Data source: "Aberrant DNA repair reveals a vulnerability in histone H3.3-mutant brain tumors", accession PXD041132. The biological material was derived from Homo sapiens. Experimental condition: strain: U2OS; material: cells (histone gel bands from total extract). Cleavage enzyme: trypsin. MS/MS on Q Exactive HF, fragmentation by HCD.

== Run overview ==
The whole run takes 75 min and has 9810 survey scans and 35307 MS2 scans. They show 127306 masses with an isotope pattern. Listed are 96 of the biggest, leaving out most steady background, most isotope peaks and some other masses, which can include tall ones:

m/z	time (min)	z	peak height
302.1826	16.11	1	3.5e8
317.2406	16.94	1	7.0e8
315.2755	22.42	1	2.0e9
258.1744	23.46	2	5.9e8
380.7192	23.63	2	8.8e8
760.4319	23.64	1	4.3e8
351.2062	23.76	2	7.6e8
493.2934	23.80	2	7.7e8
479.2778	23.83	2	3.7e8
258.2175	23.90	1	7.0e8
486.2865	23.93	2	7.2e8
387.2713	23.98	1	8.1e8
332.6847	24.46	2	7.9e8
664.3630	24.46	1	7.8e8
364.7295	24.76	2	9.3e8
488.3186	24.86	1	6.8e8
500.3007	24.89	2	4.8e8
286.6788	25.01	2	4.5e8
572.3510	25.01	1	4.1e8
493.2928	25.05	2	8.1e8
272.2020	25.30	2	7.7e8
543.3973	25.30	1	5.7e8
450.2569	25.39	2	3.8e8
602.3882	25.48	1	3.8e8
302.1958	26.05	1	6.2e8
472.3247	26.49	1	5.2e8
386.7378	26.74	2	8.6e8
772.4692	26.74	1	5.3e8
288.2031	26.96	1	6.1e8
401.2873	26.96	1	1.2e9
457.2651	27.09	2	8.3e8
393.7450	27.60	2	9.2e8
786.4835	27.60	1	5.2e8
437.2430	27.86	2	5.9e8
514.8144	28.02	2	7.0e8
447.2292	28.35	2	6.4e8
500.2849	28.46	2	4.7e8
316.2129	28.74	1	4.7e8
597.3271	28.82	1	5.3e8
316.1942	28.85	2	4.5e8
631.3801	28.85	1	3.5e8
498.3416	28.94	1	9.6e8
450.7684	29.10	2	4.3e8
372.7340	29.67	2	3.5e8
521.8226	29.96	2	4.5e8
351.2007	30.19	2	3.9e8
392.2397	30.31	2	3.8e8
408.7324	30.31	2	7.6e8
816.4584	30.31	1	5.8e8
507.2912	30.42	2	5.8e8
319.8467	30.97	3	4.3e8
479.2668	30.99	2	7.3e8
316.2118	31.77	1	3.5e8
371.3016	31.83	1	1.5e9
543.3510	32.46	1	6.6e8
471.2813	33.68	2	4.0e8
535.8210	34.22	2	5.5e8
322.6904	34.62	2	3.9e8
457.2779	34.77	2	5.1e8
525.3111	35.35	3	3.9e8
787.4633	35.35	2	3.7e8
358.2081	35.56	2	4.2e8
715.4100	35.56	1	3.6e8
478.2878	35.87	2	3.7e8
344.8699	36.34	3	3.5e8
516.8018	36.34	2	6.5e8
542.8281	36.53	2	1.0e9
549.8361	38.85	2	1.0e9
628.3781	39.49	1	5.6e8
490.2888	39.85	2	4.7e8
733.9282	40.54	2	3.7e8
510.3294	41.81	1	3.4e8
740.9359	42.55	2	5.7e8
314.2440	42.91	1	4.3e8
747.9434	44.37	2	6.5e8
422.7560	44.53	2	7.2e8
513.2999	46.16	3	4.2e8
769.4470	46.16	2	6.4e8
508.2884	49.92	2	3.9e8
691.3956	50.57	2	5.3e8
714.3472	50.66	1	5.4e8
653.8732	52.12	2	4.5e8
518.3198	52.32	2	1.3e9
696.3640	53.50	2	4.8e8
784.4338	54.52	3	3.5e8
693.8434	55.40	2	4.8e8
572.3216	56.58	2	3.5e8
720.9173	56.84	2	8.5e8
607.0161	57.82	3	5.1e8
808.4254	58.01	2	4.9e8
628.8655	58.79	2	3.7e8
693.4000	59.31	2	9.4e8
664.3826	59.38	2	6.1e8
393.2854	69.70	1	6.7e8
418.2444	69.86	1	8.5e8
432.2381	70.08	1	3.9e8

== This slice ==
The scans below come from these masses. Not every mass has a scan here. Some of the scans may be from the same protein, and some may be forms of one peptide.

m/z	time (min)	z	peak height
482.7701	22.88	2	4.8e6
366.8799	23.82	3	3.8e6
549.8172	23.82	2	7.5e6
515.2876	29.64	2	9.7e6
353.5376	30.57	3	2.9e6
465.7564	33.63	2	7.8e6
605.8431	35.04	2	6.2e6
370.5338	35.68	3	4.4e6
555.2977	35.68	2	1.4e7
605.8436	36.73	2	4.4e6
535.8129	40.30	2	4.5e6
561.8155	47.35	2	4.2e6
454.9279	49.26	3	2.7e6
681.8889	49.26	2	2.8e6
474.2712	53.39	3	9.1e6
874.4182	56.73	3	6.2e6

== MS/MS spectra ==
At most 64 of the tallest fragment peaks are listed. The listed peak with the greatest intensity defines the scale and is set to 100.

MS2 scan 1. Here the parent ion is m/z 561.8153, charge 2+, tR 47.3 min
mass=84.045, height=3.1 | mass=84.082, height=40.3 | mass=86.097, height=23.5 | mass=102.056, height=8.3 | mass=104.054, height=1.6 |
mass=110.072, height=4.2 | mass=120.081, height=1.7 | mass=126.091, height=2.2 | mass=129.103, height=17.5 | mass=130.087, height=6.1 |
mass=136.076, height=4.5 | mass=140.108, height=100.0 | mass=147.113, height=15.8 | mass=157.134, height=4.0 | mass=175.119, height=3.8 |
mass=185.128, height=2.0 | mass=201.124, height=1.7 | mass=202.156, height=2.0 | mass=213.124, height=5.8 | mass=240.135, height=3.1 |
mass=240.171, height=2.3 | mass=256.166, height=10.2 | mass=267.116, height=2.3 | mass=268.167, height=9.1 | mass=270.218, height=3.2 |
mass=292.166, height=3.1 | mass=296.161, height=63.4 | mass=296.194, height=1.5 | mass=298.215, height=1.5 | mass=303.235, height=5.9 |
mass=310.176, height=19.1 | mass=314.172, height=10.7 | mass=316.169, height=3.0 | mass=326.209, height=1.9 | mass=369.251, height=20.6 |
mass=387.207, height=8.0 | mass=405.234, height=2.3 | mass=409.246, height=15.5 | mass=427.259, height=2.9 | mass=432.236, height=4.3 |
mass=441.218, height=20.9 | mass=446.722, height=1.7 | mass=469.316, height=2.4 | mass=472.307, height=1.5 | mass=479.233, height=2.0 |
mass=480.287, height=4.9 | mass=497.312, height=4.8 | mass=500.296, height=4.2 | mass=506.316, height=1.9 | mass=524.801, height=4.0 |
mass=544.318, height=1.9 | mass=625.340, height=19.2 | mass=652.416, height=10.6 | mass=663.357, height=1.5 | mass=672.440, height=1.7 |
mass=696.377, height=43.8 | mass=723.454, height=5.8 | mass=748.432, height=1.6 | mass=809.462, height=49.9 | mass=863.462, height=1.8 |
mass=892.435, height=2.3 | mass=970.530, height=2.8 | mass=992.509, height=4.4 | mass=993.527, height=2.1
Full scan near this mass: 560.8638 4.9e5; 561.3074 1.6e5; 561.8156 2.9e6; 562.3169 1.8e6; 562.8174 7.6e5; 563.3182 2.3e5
Call: EK(prop)LAK(prop)MYK
Estimated confidence: fairly confident, 90%
Runners-up: none found
Fragment matches: imm. E-18 (84.045); imm. K-17 (84.082); imm. L/I (86.097); a1 (102.056); imm. M (104.054); y1-18 (129.103); y1-17 (130.087); imm. Y (136.076); y1 (147.113); int LA-28 (157.134); int LA (185.128); int AK(prop) (256.166); int K(prop)L-28 (270.218); y2-18 (292.166); b2-18 (296.161); int K(prop)L (298.215); y2 (310.176); b2 (314.172); int K(prop)M (316.169); int K(prop)LA (369.251); int AK(prop)M (387.207); y6^2 (405.234); b3-18 (409.246); b3 (427.259); y3 (441.218); int K(prop)MY (479.233); b4-18 (480.287); y4 (625.340); y5 (696.377); y6 (809.462)

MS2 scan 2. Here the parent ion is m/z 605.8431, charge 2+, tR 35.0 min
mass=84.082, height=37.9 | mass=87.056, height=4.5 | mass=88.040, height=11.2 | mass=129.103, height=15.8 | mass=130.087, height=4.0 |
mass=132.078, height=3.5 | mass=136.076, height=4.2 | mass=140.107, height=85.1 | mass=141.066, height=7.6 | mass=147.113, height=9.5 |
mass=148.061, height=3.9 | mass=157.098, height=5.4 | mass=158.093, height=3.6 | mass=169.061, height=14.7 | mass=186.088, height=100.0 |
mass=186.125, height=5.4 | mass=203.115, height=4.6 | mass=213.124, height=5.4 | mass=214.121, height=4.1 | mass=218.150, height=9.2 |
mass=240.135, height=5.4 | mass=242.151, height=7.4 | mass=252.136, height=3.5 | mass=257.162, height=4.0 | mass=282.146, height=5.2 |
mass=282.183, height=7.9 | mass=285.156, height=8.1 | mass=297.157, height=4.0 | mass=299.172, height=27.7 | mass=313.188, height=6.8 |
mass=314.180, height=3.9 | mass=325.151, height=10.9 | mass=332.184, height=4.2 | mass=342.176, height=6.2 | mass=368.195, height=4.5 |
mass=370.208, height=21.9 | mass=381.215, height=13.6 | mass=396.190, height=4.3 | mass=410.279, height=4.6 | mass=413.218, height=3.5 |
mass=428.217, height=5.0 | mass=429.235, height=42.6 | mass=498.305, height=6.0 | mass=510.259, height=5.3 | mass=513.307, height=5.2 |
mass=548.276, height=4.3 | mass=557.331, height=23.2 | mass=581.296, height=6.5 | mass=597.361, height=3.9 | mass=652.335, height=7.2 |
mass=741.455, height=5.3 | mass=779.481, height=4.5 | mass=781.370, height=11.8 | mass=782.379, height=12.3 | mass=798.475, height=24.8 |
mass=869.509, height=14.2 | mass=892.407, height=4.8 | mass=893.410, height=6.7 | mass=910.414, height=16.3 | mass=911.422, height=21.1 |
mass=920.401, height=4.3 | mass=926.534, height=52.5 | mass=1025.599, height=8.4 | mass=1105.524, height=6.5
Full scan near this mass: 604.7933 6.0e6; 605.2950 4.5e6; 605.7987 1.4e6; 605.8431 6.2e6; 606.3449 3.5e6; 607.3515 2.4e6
Call: ANVGAGK(prop)KPK(prop)E
Estimated confidence: fairly confident, 85%
Runners-up: none of these [doubtful, 15%]
Fragment matches: imm. K-17 (84.082); imm. N (87.056); int VG-28 (129.103); y1 (148.061); int VG (157.098); a2 (158.093); b2-17 (169.061); b2 (186.088); int NV-28 (186.125); int NV (214.121); int GK(prop) (242.151); a3 (257.162); int PK(prop) (282.183); b3 (285.156); int AGK(prop) (313.188); a4 (314.180); b4-17 (325.151); y2 (332.184); b4 (342.176); int GAGK(prop) (370.208); b5-17 (396.190); int K(prop)KP (410.279); b5 (413.218); y3 (429.235); y9^2 (513.307); y4 (557.331); y5 (741.455); y6 (798.475); y7 (869.509); y8 (926.534); y9 (1025.599)

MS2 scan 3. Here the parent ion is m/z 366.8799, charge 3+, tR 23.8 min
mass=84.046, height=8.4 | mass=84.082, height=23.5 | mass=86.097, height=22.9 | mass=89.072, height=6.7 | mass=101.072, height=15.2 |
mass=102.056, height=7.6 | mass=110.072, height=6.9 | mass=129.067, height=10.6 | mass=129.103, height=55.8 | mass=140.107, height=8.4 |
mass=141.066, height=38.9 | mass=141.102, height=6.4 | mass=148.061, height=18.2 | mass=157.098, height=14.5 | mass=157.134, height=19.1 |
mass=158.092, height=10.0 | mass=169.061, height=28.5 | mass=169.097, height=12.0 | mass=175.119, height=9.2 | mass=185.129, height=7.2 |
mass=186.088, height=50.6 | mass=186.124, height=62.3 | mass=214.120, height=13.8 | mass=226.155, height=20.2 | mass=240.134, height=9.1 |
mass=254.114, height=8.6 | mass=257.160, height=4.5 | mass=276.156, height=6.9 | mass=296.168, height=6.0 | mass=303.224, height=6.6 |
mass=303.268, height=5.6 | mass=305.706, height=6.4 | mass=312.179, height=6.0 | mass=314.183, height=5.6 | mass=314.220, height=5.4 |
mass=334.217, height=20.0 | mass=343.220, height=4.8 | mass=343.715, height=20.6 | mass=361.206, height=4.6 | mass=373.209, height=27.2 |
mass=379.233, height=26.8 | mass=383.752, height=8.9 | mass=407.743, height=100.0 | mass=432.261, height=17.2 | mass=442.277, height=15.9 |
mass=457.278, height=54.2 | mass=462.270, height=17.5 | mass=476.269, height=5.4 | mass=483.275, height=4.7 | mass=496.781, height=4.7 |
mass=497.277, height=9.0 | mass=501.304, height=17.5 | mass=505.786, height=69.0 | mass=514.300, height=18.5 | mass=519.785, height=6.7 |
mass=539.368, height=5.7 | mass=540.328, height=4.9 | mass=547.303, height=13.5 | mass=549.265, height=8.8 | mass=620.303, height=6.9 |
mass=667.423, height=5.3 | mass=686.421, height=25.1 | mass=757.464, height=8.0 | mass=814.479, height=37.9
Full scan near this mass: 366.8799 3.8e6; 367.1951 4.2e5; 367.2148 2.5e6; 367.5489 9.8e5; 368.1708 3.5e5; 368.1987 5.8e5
Against scan 2, this peptide measures about 112.05 Da lighter. The peaks in common include that scan's b2 and y1. Moved by the same mass, divided by the ion's charge: that scan's y6 to 686.421, y7 to 757.464, y8 to 814.479, y9^2 to 457.278.
Call: ANVGAGKKPKE
Estimated confidence: confident, 99%
Runners-up: none found
Fragment matches: imm. E-18 (84.046); imm. K-17 (84.082); int GA-28 (101.072); imm. E (102.056); int GA (129.067); int VG-28 (129.103); y1 (148.061); int VG (157.098); a2 (158.092); b2-17 (169.061); b2 (186.088); int GK (186.124); int NV (214.120); int KP (226.155); a3 (257.160); y2 (276.156); int GAGK (314.183); int GKK (314.220); y6^2 (343.715); precursor-17^3 (361.206); y3 (373.209); y7^2 (379.233); y8^2 (407.743); y9^2 (457.278); y4 (501.304); y10-17^2 (505.786); y10^2 (514.300); y6 (686.421); y7 (757.464); y8 (814.479)

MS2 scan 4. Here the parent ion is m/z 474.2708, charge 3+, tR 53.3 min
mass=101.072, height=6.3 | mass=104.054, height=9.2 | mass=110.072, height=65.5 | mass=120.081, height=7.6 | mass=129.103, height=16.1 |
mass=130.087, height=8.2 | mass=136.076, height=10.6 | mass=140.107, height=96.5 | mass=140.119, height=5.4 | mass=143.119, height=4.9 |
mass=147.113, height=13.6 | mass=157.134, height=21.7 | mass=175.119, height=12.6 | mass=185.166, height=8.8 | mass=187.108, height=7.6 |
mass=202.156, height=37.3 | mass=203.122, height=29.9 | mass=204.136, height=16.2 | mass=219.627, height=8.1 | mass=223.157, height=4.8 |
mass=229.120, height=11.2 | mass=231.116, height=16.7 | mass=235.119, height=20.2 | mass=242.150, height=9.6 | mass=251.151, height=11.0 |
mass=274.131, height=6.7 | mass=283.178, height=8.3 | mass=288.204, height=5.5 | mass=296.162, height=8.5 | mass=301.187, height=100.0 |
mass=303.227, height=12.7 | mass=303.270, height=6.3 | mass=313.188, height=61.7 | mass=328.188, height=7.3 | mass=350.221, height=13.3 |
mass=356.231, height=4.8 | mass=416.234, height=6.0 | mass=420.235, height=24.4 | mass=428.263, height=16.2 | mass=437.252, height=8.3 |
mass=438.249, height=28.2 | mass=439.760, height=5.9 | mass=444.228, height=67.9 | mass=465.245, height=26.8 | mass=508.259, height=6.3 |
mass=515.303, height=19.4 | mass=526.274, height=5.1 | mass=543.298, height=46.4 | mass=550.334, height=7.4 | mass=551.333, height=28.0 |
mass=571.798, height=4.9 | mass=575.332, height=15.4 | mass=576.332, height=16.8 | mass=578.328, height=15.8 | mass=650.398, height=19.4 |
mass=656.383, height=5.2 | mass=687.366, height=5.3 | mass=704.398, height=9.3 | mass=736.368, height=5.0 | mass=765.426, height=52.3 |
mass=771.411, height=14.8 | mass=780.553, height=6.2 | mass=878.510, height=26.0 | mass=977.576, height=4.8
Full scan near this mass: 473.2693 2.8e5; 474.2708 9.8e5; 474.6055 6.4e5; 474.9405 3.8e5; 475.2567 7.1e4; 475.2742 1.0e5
Call: (prop)-KQMVIDVLHPGK
Estimated confidence: tentative, 45%
Runners-up: K(prop)QMVIDVLHPGK [tentative, 45%]
Localization is not certain.
Fragment matches (top candidate): imm. Q (101.072); imm. M (104.054); imm. H (110.072); y1-18 (129.103); y1-17 (130.087); y1 (147.113); a1 (157.134); y2-17 (187.108); int MV-28 (203.122); y2 (204.136); y4^2 (219.627); int LH-28 (223.157); int ID (229.120); int MV (231.116); int HP (235.119); int LH (251.151); y3-18 (283.178); b2-17 (296.162); y3 (301.187); b2 (313.188); int VID (328.188); int VLH (350.221); a3 (416.234); y4-18 (420.235); y4 (438.249); y8^2 (439.760); b3 (444.228); int DVLH (465.245); a4 (515.303); b4-17 (526.274); b4 (543.298); y5 (551.333); y6 (650.398); b5 (656.383); y7 (765.426); b6 (771.411); y8 (878.510); y9 (977.576)

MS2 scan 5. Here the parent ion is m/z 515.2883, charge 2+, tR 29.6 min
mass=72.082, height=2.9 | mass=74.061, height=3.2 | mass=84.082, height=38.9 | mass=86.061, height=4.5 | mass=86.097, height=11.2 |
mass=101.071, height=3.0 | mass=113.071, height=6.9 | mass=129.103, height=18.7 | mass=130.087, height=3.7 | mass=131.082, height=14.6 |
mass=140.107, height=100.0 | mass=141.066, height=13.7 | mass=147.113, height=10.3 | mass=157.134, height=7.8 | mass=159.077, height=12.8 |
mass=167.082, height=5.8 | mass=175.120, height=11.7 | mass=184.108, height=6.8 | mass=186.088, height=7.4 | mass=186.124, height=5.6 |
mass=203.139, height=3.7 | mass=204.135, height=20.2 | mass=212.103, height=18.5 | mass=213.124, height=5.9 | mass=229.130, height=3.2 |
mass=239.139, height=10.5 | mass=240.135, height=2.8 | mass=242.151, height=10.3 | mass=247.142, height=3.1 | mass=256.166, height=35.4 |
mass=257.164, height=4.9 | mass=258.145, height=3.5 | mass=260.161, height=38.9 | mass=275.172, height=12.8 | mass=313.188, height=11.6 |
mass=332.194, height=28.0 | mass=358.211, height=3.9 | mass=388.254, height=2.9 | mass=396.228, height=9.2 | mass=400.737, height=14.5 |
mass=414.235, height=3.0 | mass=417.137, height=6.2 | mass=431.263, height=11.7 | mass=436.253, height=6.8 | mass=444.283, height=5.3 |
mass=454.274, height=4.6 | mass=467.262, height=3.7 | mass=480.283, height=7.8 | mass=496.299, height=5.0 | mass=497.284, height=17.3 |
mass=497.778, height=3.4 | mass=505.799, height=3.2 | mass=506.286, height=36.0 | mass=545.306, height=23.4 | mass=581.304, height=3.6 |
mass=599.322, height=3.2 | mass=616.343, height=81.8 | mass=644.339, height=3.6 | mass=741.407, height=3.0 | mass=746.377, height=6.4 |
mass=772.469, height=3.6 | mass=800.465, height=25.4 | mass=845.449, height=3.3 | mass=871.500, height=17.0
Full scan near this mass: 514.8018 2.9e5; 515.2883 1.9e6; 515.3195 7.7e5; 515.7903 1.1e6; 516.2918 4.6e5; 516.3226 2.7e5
Call: GTAK(prop)ANVGAGK
Estimated confidence: fairly confident, 90%
Runners-up: none found
Fragment matches: imm. V (72.082); imm. T (74.061); imm. K-17 (84.082); y1-18 (129.103); y1-17 (130.087); a2 (131.082); b2-18 (141.066); y1 (147.113); b2 (159.077); int AN (186.088); y2-18 (186.124); y2 (204.135); b3-18 (212.103); int AK(prop) (256.166); y3-17 (258.145); y3 (275.172); y4 (332.194); b4-18 (396.228); y8^2 (400.737); b4 (414.235); y5 (431.263); y9^2 (436.253); b5-18 (467.262); precursor-18^2 (506.286); y6 (545.306); b6-18 (581.304); b6 (599.322); y7 (616.343); y8 (800.465); y9 (871.500)

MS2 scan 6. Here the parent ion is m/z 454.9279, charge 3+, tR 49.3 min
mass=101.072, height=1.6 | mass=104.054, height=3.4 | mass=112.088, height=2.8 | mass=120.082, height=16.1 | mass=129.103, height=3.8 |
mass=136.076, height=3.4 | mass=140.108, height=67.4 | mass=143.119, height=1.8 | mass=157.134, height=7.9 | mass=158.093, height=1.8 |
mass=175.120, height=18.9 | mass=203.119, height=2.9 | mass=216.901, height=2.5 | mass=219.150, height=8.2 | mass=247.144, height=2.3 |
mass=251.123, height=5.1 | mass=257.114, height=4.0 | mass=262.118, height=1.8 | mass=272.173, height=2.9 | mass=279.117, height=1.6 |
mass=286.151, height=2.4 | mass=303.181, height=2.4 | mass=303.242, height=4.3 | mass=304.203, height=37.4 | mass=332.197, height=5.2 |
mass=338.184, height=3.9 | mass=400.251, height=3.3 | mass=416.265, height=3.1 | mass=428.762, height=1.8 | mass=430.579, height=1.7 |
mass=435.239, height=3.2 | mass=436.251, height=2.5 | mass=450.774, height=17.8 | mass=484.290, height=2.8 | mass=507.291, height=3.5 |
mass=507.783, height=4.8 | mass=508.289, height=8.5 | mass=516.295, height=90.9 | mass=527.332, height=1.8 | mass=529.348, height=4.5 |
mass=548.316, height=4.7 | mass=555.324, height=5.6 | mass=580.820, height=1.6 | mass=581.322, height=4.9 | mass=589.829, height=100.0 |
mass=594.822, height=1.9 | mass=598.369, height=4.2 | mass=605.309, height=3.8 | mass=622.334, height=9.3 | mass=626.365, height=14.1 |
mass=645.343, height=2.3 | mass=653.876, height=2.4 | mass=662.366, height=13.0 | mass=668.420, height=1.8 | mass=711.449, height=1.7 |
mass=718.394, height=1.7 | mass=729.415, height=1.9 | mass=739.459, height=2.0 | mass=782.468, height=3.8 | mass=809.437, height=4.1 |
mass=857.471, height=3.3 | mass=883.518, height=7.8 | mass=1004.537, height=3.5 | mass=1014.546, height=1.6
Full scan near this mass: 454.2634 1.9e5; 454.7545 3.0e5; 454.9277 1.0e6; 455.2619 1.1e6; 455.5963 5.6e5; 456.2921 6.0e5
Call: K(prop)FMTNRLLQR
Estimated confidence: fairly confident, 90%
Runners-up: none found
Fragment matches: imm. Q (101.072); imm. M (104.054); imm. R-17 (112.088); imm. F (120.082); a1 (157.134); y1-17 (158.093); y1 (175.120); int FM-28 (251.123); int FM (279.117); y2-17 (286.151); y2 (303.181); a2 (304.203); b2 (332.197); y6^2 (400.251); y3 (416.265); y7^2 (450.774); y8-18^2 (507.291); y8-17^2 (507.783); y8^2 (516.295); y4 (529.348); y9-18^2 (580.820); y9-17^2 (581.322); y9^2 (589.829); y5-17 (668.420); y6-17 (782.468); y7-17 (883.518)

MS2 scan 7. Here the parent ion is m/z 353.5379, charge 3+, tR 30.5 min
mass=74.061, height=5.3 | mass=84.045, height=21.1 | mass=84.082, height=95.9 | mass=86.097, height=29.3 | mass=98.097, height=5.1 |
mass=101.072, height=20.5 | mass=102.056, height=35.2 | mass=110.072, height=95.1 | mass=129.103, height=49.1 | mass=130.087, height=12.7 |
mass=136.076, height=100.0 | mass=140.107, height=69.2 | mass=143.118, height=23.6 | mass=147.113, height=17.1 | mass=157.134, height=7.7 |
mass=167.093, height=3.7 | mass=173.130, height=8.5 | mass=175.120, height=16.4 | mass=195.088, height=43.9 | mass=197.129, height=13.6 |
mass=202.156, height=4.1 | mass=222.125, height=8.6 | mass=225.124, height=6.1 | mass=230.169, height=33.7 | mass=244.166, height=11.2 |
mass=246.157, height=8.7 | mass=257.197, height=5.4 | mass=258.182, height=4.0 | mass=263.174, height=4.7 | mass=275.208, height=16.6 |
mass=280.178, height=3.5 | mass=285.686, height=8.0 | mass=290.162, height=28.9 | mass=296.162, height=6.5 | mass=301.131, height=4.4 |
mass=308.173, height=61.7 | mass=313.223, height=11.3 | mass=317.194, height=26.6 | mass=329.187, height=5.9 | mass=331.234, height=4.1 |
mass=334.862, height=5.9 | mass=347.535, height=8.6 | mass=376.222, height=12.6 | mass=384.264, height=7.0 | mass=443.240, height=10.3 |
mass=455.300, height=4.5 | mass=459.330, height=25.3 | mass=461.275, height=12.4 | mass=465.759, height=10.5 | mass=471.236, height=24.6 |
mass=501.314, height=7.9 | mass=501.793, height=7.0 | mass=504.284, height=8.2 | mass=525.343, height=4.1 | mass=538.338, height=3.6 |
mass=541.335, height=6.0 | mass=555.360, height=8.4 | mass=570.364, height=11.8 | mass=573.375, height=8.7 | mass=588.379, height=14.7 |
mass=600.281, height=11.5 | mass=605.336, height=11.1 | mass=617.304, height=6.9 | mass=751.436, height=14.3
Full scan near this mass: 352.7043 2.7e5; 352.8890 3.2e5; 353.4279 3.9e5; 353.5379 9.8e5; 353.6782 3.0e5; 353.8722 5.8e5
Call: HGLYEK(prop)KK
Estimated confidence: leaning, 65%
Runners-up: HGLYEKK(prop)K [doubtful, 25%]
Localization is not certain.
Fragment matches (top candidate): y1^2 (74.061); imm. E-18 (84.045); imm. K-17 (84.082); imm. L/I (86.097); imm. E (102.056); imm. H (110.072); y1-18 (129.103); y1-17 (130.087); imm. Y (136.076); y1 (147.113); a2 (167.093); b2 (195.088); y3^2 (230.169); y2-18 (257.197); y2-17 (258.182); y2 (275.208); a3 (280.178); y4-18^2 (285.686); b3-18 (290.162); b3 (308.173); int K(prop)K (313.223); precursor-18^3 (347.535); y5^2 (376.222); a4 (443.240); y3 (459.330); y7^2 (461.275); b4 (471.236); y4-18 (570.364); y4 (588.379); b5 (600.281); y5 (751.436)

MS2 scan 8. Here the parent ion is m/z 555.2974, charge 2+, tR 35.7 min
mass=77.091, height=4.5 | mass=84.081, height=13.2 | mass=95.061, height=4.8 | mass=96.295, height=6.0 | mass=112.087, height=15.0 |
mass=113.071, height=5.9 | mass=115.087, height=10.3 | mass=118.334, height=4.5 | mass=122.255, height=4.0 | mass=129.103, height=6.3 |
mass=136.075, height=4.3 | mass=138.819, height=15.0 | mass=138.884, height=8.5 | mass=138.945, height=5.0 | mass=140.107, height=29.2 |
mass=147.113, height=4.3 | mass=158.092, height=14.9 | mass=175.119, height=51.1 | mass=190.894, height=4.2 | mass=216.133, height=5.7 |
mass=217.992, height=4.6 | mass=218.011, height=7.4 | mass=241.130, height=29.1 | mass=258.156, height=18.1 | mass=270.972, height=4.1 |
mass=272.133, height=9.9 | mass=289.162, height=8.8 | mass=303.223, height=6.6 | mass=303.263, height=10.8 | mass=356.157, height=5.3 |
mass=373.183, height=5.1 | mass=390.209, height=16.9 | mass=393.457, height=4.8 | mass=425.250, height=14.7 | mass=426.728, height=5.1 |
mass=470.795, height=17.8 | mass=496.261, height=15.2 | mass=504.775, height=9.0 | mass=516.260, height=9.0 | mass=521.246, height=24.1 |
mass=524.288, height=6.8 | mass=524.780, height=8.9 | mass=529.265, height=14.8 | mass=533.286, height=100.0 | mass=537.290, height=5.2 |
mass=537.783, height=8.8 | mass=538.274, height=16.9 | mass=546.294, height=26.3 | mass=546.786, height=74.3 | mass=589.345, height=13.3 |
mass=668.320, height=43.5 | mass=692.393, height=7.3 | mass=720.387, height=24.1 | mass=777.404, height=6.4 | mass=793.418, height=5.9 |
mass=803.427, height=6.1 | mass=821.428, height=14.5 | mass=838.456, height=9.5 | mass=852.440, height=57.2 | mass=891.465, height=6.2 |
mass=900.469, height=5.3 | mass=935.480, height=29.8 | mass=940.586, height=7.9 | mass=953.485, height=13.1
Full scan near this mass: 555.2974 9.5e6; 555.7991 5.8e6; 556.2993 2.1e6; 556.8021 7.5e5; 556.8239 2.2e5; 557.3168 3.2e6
Call: TRK(prop)FMTNR
Estimated confidence: fairly confident, 90%
Runners-up: none found
Fragment matches: imm. R-17 (112.087); y1-17 (158.092); y1 (175.119); b2-17 (241.130); b2 (258.156); y2-17 (272.133); y2 (289.162); y3-17 (373.183); y3 (390.209); b3-17 (425.250); y6^2 (426.728); y7-17^2 (496.261); y7^2 (504.775); y4 (521.246); precursor-18^2 (546.294); precursor-17^2 (546.786); b4 (589.345); y5 (668.320); a5 (692.393); b5 (720.387); b6-18 (803.427); b6 (821.428); y6 (852.440); b7 (935.480)

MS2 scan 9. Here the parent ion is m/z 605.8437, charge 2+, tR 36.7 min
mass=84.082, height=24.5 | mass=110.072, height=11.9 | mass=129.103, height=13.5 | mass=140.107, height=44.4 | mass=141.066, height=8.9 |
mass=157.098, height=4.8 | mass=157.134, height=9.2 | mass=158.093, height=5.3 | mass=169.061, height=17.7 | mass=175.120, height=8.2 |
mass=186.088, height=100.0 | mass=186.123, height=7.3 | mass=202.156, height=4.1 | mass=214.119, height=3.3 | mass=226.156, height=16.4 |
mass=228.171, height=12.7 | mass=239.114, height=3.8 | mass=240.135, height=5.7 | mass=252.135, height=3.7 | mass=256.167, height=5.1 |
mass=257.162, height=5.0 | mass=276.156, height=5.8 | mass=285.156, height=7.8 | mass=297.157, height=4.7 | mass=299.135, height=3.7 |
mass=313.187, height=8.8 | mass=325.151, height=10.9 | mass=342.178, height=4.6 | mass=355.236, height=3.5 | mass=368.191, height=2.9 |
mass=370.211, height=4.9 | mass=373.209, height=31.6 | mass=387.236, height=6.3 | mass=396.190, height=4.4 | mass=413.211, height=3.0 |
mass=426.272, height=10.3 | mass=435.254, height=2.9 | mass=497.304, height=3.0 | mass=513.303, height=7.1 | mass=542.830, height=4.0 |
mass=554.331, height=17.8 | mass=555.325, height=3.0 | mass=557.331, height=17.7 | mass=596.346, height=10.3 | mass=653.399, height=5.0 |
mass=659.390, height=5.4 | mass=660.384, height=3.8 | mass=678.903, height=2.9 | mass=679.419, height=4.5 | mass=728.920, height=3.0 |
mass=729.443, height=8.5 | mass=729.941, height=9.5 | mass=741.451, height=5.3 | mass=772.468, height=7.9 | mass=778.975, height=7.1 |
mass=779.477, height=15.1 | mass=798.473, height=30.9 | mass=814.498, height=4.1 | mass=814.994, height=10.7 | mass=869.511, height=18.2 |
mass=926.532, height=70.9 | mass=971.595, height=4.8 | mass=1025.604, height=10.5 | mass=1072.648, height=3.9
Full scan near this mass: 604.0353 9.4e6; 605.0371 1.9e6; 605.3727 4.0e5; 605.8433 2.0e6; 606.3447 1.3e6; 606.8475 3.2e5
The same precursor as scan 2, but 2 min later. A modification may sit on another residue here, which would move the fragments between the two sites. Recurring here: that scan's b5, y4, y5, y6, y7, y8, y9 and y9^2.
Call: ANVGAGK(prop)K(prop)PKE
Estimated confidence: fairly confident, 90%
Runners-up: none found
Fragment matches: imm. K-17 (84.082); int VG-28 (129.103); int VG (157.098); a2 (158.093); b2-17 (169.061); b2 (186.088); int NV-28 (186.123); int NV (214.119); int PK (226.156); a3 (257.162); y2 (276.156); b3 (285.156); int AGK(prop) (313.187); b4-17 (325.151); b4 (342.178); int GAGK(prop) (370.211); y3 (373.209); b5-17 (396.190); b5 (413.211); int GK(prop)K(prop) (426.272); y7^2 (435.254); y9^2 (513.303); y4 (557.331); y5 (741.451); y6 (798.473); y7 (869.511); y8 (926.532); y9 (1025.604)

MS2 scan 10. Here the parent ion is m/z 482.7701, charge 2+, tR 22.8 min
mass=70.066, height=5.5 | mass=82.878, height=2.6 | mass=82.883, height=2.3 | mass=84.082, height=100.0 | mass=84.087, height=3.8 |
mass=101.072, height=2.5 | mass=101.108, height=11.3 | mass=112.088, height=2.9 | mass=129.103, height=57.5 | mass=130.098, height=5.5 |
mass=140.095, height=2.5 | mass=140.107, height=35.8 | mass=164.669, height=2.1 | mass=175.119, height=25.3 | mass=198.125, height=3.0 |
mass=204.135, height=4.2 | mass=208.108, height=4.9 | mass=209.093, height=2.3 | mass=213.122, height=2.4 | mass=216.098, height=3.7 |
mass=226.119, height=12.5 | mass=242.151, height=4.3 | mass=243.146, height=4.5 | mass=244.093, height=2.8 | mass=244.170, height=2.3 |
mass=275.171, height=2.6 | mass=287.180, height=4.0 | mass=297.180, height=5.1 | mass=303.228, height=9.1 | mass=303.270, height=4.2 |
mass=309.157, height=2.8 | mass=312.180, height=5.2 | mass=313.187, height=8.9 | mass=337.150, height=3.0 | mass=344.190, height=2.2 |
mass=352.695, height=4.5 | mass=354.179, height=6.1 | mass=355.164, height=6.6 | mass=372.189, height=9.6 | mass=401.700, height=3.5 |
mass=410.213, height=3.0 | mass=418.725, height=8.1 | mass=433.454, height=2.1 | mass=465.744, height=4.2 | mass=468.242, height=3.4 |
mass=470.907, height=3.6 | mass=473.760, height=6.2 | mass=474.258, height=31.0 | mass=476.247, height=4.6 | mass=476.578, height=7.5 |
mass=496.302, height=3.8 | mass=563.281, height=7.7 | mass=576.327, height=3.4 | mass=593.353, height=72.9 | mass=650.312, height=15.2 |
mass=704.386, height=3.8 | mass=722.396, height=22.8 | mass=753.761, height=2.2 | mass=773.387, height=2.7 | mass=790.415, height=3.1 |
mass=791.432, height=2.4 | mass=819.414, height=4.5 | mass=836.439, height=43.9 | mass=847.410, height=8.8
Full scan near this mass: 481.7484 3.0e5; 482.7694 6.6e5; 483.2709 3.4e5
Call: KNEPK(prop)HR
Estimated confidence: fairly confident, 90%
Runners-up: none found
Fragment matches: imm. P (70.066); imm. K-17 (84.082); a1 (101.108); imm. R-17 (112.088); y1 (175.119); int NE-28 (216.098); b2-17 (226.119); b2 (243.146); int NE (244.093); y4^2 (297.180); y2 (312.180); a3 (344.190); y5-18^2 (352.695); b3-18 (354.179); b3-17 (355.164); b3 (372.189); y6-17^2 (410.213); y6^2 (418.725); precursor-18^2 (473.760); precursor-17^2 (474.258); y3 (496.302); y4-17 (576.327); y4 (593.353); y5-18 (704.386); y5 (722.396); b6-17 (773.387); b6 (790.415); y6-17 (819.414); y6 (836.439)

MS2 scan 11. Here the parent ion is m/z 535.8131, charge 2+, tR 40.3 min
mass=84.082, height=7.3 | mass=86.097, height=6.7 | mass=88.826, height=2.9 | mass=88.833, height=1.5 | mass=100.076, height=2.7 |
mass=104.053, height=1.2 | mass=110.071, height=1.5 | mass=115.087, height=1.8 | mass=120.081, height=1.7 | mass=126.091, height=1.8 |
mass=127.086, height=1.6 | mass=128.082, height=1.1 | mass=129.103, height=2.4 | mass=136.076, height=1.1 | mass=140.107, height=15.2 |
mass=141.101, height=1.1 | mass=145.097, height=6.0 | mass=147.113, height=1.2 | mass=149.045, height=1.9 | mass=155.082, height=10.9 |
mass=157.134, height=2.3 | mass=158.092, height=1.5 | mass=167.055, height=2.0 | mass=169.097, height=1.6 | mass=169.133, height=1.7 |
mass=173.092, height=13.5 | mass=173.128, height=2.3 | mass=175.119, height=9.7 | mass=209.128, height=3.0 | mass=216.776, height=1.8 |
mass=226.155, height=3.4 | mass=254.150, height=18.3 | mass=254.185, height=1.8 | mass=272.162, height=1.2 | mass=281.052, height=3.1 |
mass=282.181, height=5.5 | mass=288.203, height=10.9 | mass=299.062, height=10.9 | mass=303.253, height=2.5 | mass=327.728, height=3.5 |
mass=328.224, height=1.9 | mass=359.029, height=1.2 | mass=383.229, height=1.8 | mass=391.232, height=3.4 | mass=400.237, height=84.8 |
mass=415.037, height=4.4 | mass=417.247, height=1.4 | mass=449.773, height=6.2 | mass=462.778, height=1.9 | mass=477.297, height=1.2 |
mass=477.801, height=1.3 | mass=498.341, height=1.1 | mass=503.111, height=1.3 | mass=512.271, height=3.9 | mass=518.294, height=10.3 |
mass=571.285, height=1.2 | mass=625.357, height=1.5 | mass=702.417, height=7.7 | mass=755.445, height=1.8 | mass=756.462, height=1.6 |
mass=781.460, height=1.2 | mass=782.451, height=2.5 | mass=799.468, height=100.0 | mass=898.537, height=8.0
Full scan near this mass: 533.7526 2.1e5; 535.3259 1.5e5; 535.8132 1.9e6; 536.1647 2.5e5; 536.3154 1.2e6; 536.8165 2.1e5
Call: ATVPK(prop)TEIR
Estimated confidence: fairly confident, 90%
Runners-up: none found
Fragment matches: imm. L/I (86.097); a2 (145.097); b2-18 (155.082); y1-17 (158.092); b2 (173.092); y1 (175.119); b3-18 (254.150); int PK(prop)-28 (254.185); b3 (272.162); int PK(prop) (282.181); y2 (288.203); int PK(prop)T (383.229); y6-18^2 (391.232); y6^2 (400.237); y3 (417.247); y7^2 (449.773); int PK(prop)TE (512.271); y4 (518.294); int PK(prop)TEI (625.357); y5 (702.417); y6-18 (781.460); y6 (799.468); y7 (898.537)

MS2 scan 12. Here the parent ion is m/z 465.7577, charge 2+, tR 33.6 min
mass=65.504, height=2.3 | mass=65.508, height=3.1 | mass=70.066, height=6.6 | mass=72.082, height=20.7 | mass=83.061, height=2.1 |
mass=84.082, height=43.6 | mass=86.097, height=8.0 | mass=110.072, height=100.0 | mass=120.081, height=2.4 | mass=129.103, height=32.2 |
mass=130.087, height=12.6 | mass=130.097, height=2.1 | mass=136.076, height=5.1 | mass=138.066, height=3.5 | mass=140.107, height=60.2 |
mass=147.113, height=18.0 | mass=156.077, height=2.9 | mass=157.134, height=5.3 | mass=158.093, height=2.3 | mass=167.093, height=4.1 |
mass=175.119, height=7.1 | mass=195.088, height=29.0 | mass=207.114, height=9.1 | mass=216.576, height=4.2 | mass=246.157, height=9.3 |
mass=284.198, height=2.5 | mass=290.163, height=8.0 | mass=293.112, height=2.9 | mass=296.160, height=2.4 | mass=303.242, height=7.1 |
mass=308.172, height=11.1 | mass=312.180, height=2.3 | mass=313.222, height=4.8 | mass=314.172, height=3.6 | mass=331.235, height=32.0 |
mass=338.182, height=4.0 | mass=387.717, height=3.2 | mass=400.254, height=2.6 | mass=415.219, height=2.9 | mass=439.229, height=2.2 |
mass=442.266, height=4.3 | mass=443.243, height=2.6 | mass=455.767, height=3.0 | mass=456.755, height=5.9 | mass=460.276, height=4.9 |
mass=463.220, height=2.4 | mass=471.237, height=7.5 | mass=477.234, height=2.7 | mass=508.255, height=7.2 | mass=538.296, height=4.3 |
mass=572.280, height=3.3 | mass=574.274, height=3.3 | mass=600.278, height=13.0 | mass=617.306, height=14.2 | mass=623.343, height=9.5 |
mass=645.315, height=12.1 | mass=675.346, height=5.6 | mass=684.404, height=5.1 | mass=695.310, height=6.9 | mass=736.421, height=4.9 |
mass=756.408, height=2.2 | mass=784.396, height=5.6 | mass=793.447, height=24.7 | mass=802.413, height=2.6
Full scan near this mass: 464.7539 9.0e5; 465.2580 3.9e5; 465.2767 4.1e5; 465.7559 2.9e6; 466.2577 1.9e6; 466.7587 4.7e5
Call: HGLYEK(prop)K
Estimated confidence: fairly confident, 90%
Runners-up: none found
Fragment matches: imm. K-17 (84.082); imm. L/I (86.097); imm. H (110.072); y1-18 (129.103); y1-17 (130.087); imm. Y (136.076); y1 (147.113); a2 (167.093); b2 (195.088); b3-18 (290.163); int YE (293.112); int EK(prop)-18 (296.160); b3 (308.172); y2-18 (313.222); int EK(prop) (314.172); y2 (331.235); y3-18 (442.266); a4 (443.243); precursor-18^2 (456.755); y3 (460.276); int GLYE (463.220); b4 (471.237); int YEK(prop) (477.234); a5 (572.280); b5 (600.278); y4 (623.343); y5 (736.421); a6 (756.408); b6 (784.396); y6 (793.447)

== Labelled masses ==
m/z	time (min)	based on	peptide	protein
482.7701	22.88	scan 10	KNEPK(prop)HR	RPS24
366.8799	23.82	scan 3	ANVGAGKKPKE	RPS24
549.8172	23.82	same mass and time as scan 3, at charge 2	ANVGAGKKPKE	RPS24
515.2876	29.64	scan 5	GTAK(prop)ANVGAGK	RPS24
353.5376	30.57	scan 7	HGLYEK(prop)KK (site uncertain)	RPS24
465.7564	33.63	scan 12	HGLYEK(prop)K	RPS24
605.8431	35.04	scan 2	ANVGAGK(prop)KPK(prop)E	RPS24
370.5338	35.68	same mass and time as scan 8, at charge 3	TRK(prop)FMTNR	RPS24
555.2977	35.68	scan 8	TRK(prop)FMTNR	RPS24
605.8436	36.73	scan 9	ANVGAGK(prop)K(prop)PKE	RPS24
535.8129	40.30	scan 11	ATVPK(prop)TEIR	RPS24
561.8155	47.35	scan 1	EK(prop)LAK(prop)MYK	RPS24
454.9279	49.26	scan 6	K(prop)FMTNRLLQR	RPS24
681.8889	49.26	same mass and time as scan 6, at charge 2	K(prop)FMTNRLLQR	RPS24
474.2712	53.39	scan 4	(prop)-KQMVIDVLHPGK (site uncertain)	RPS24
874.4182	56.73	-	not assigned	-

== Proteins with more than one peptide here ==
- Scans 1, 2, 3, 4, 5, 6, 7, 8, 9, 10, 11 and 12: 10 peptides of Small ribosomal subunit protein eS24 (RPS24, P62847). These scans cover residues 9-49, 84-90, 94-101 and 119-133 of its 133 residues.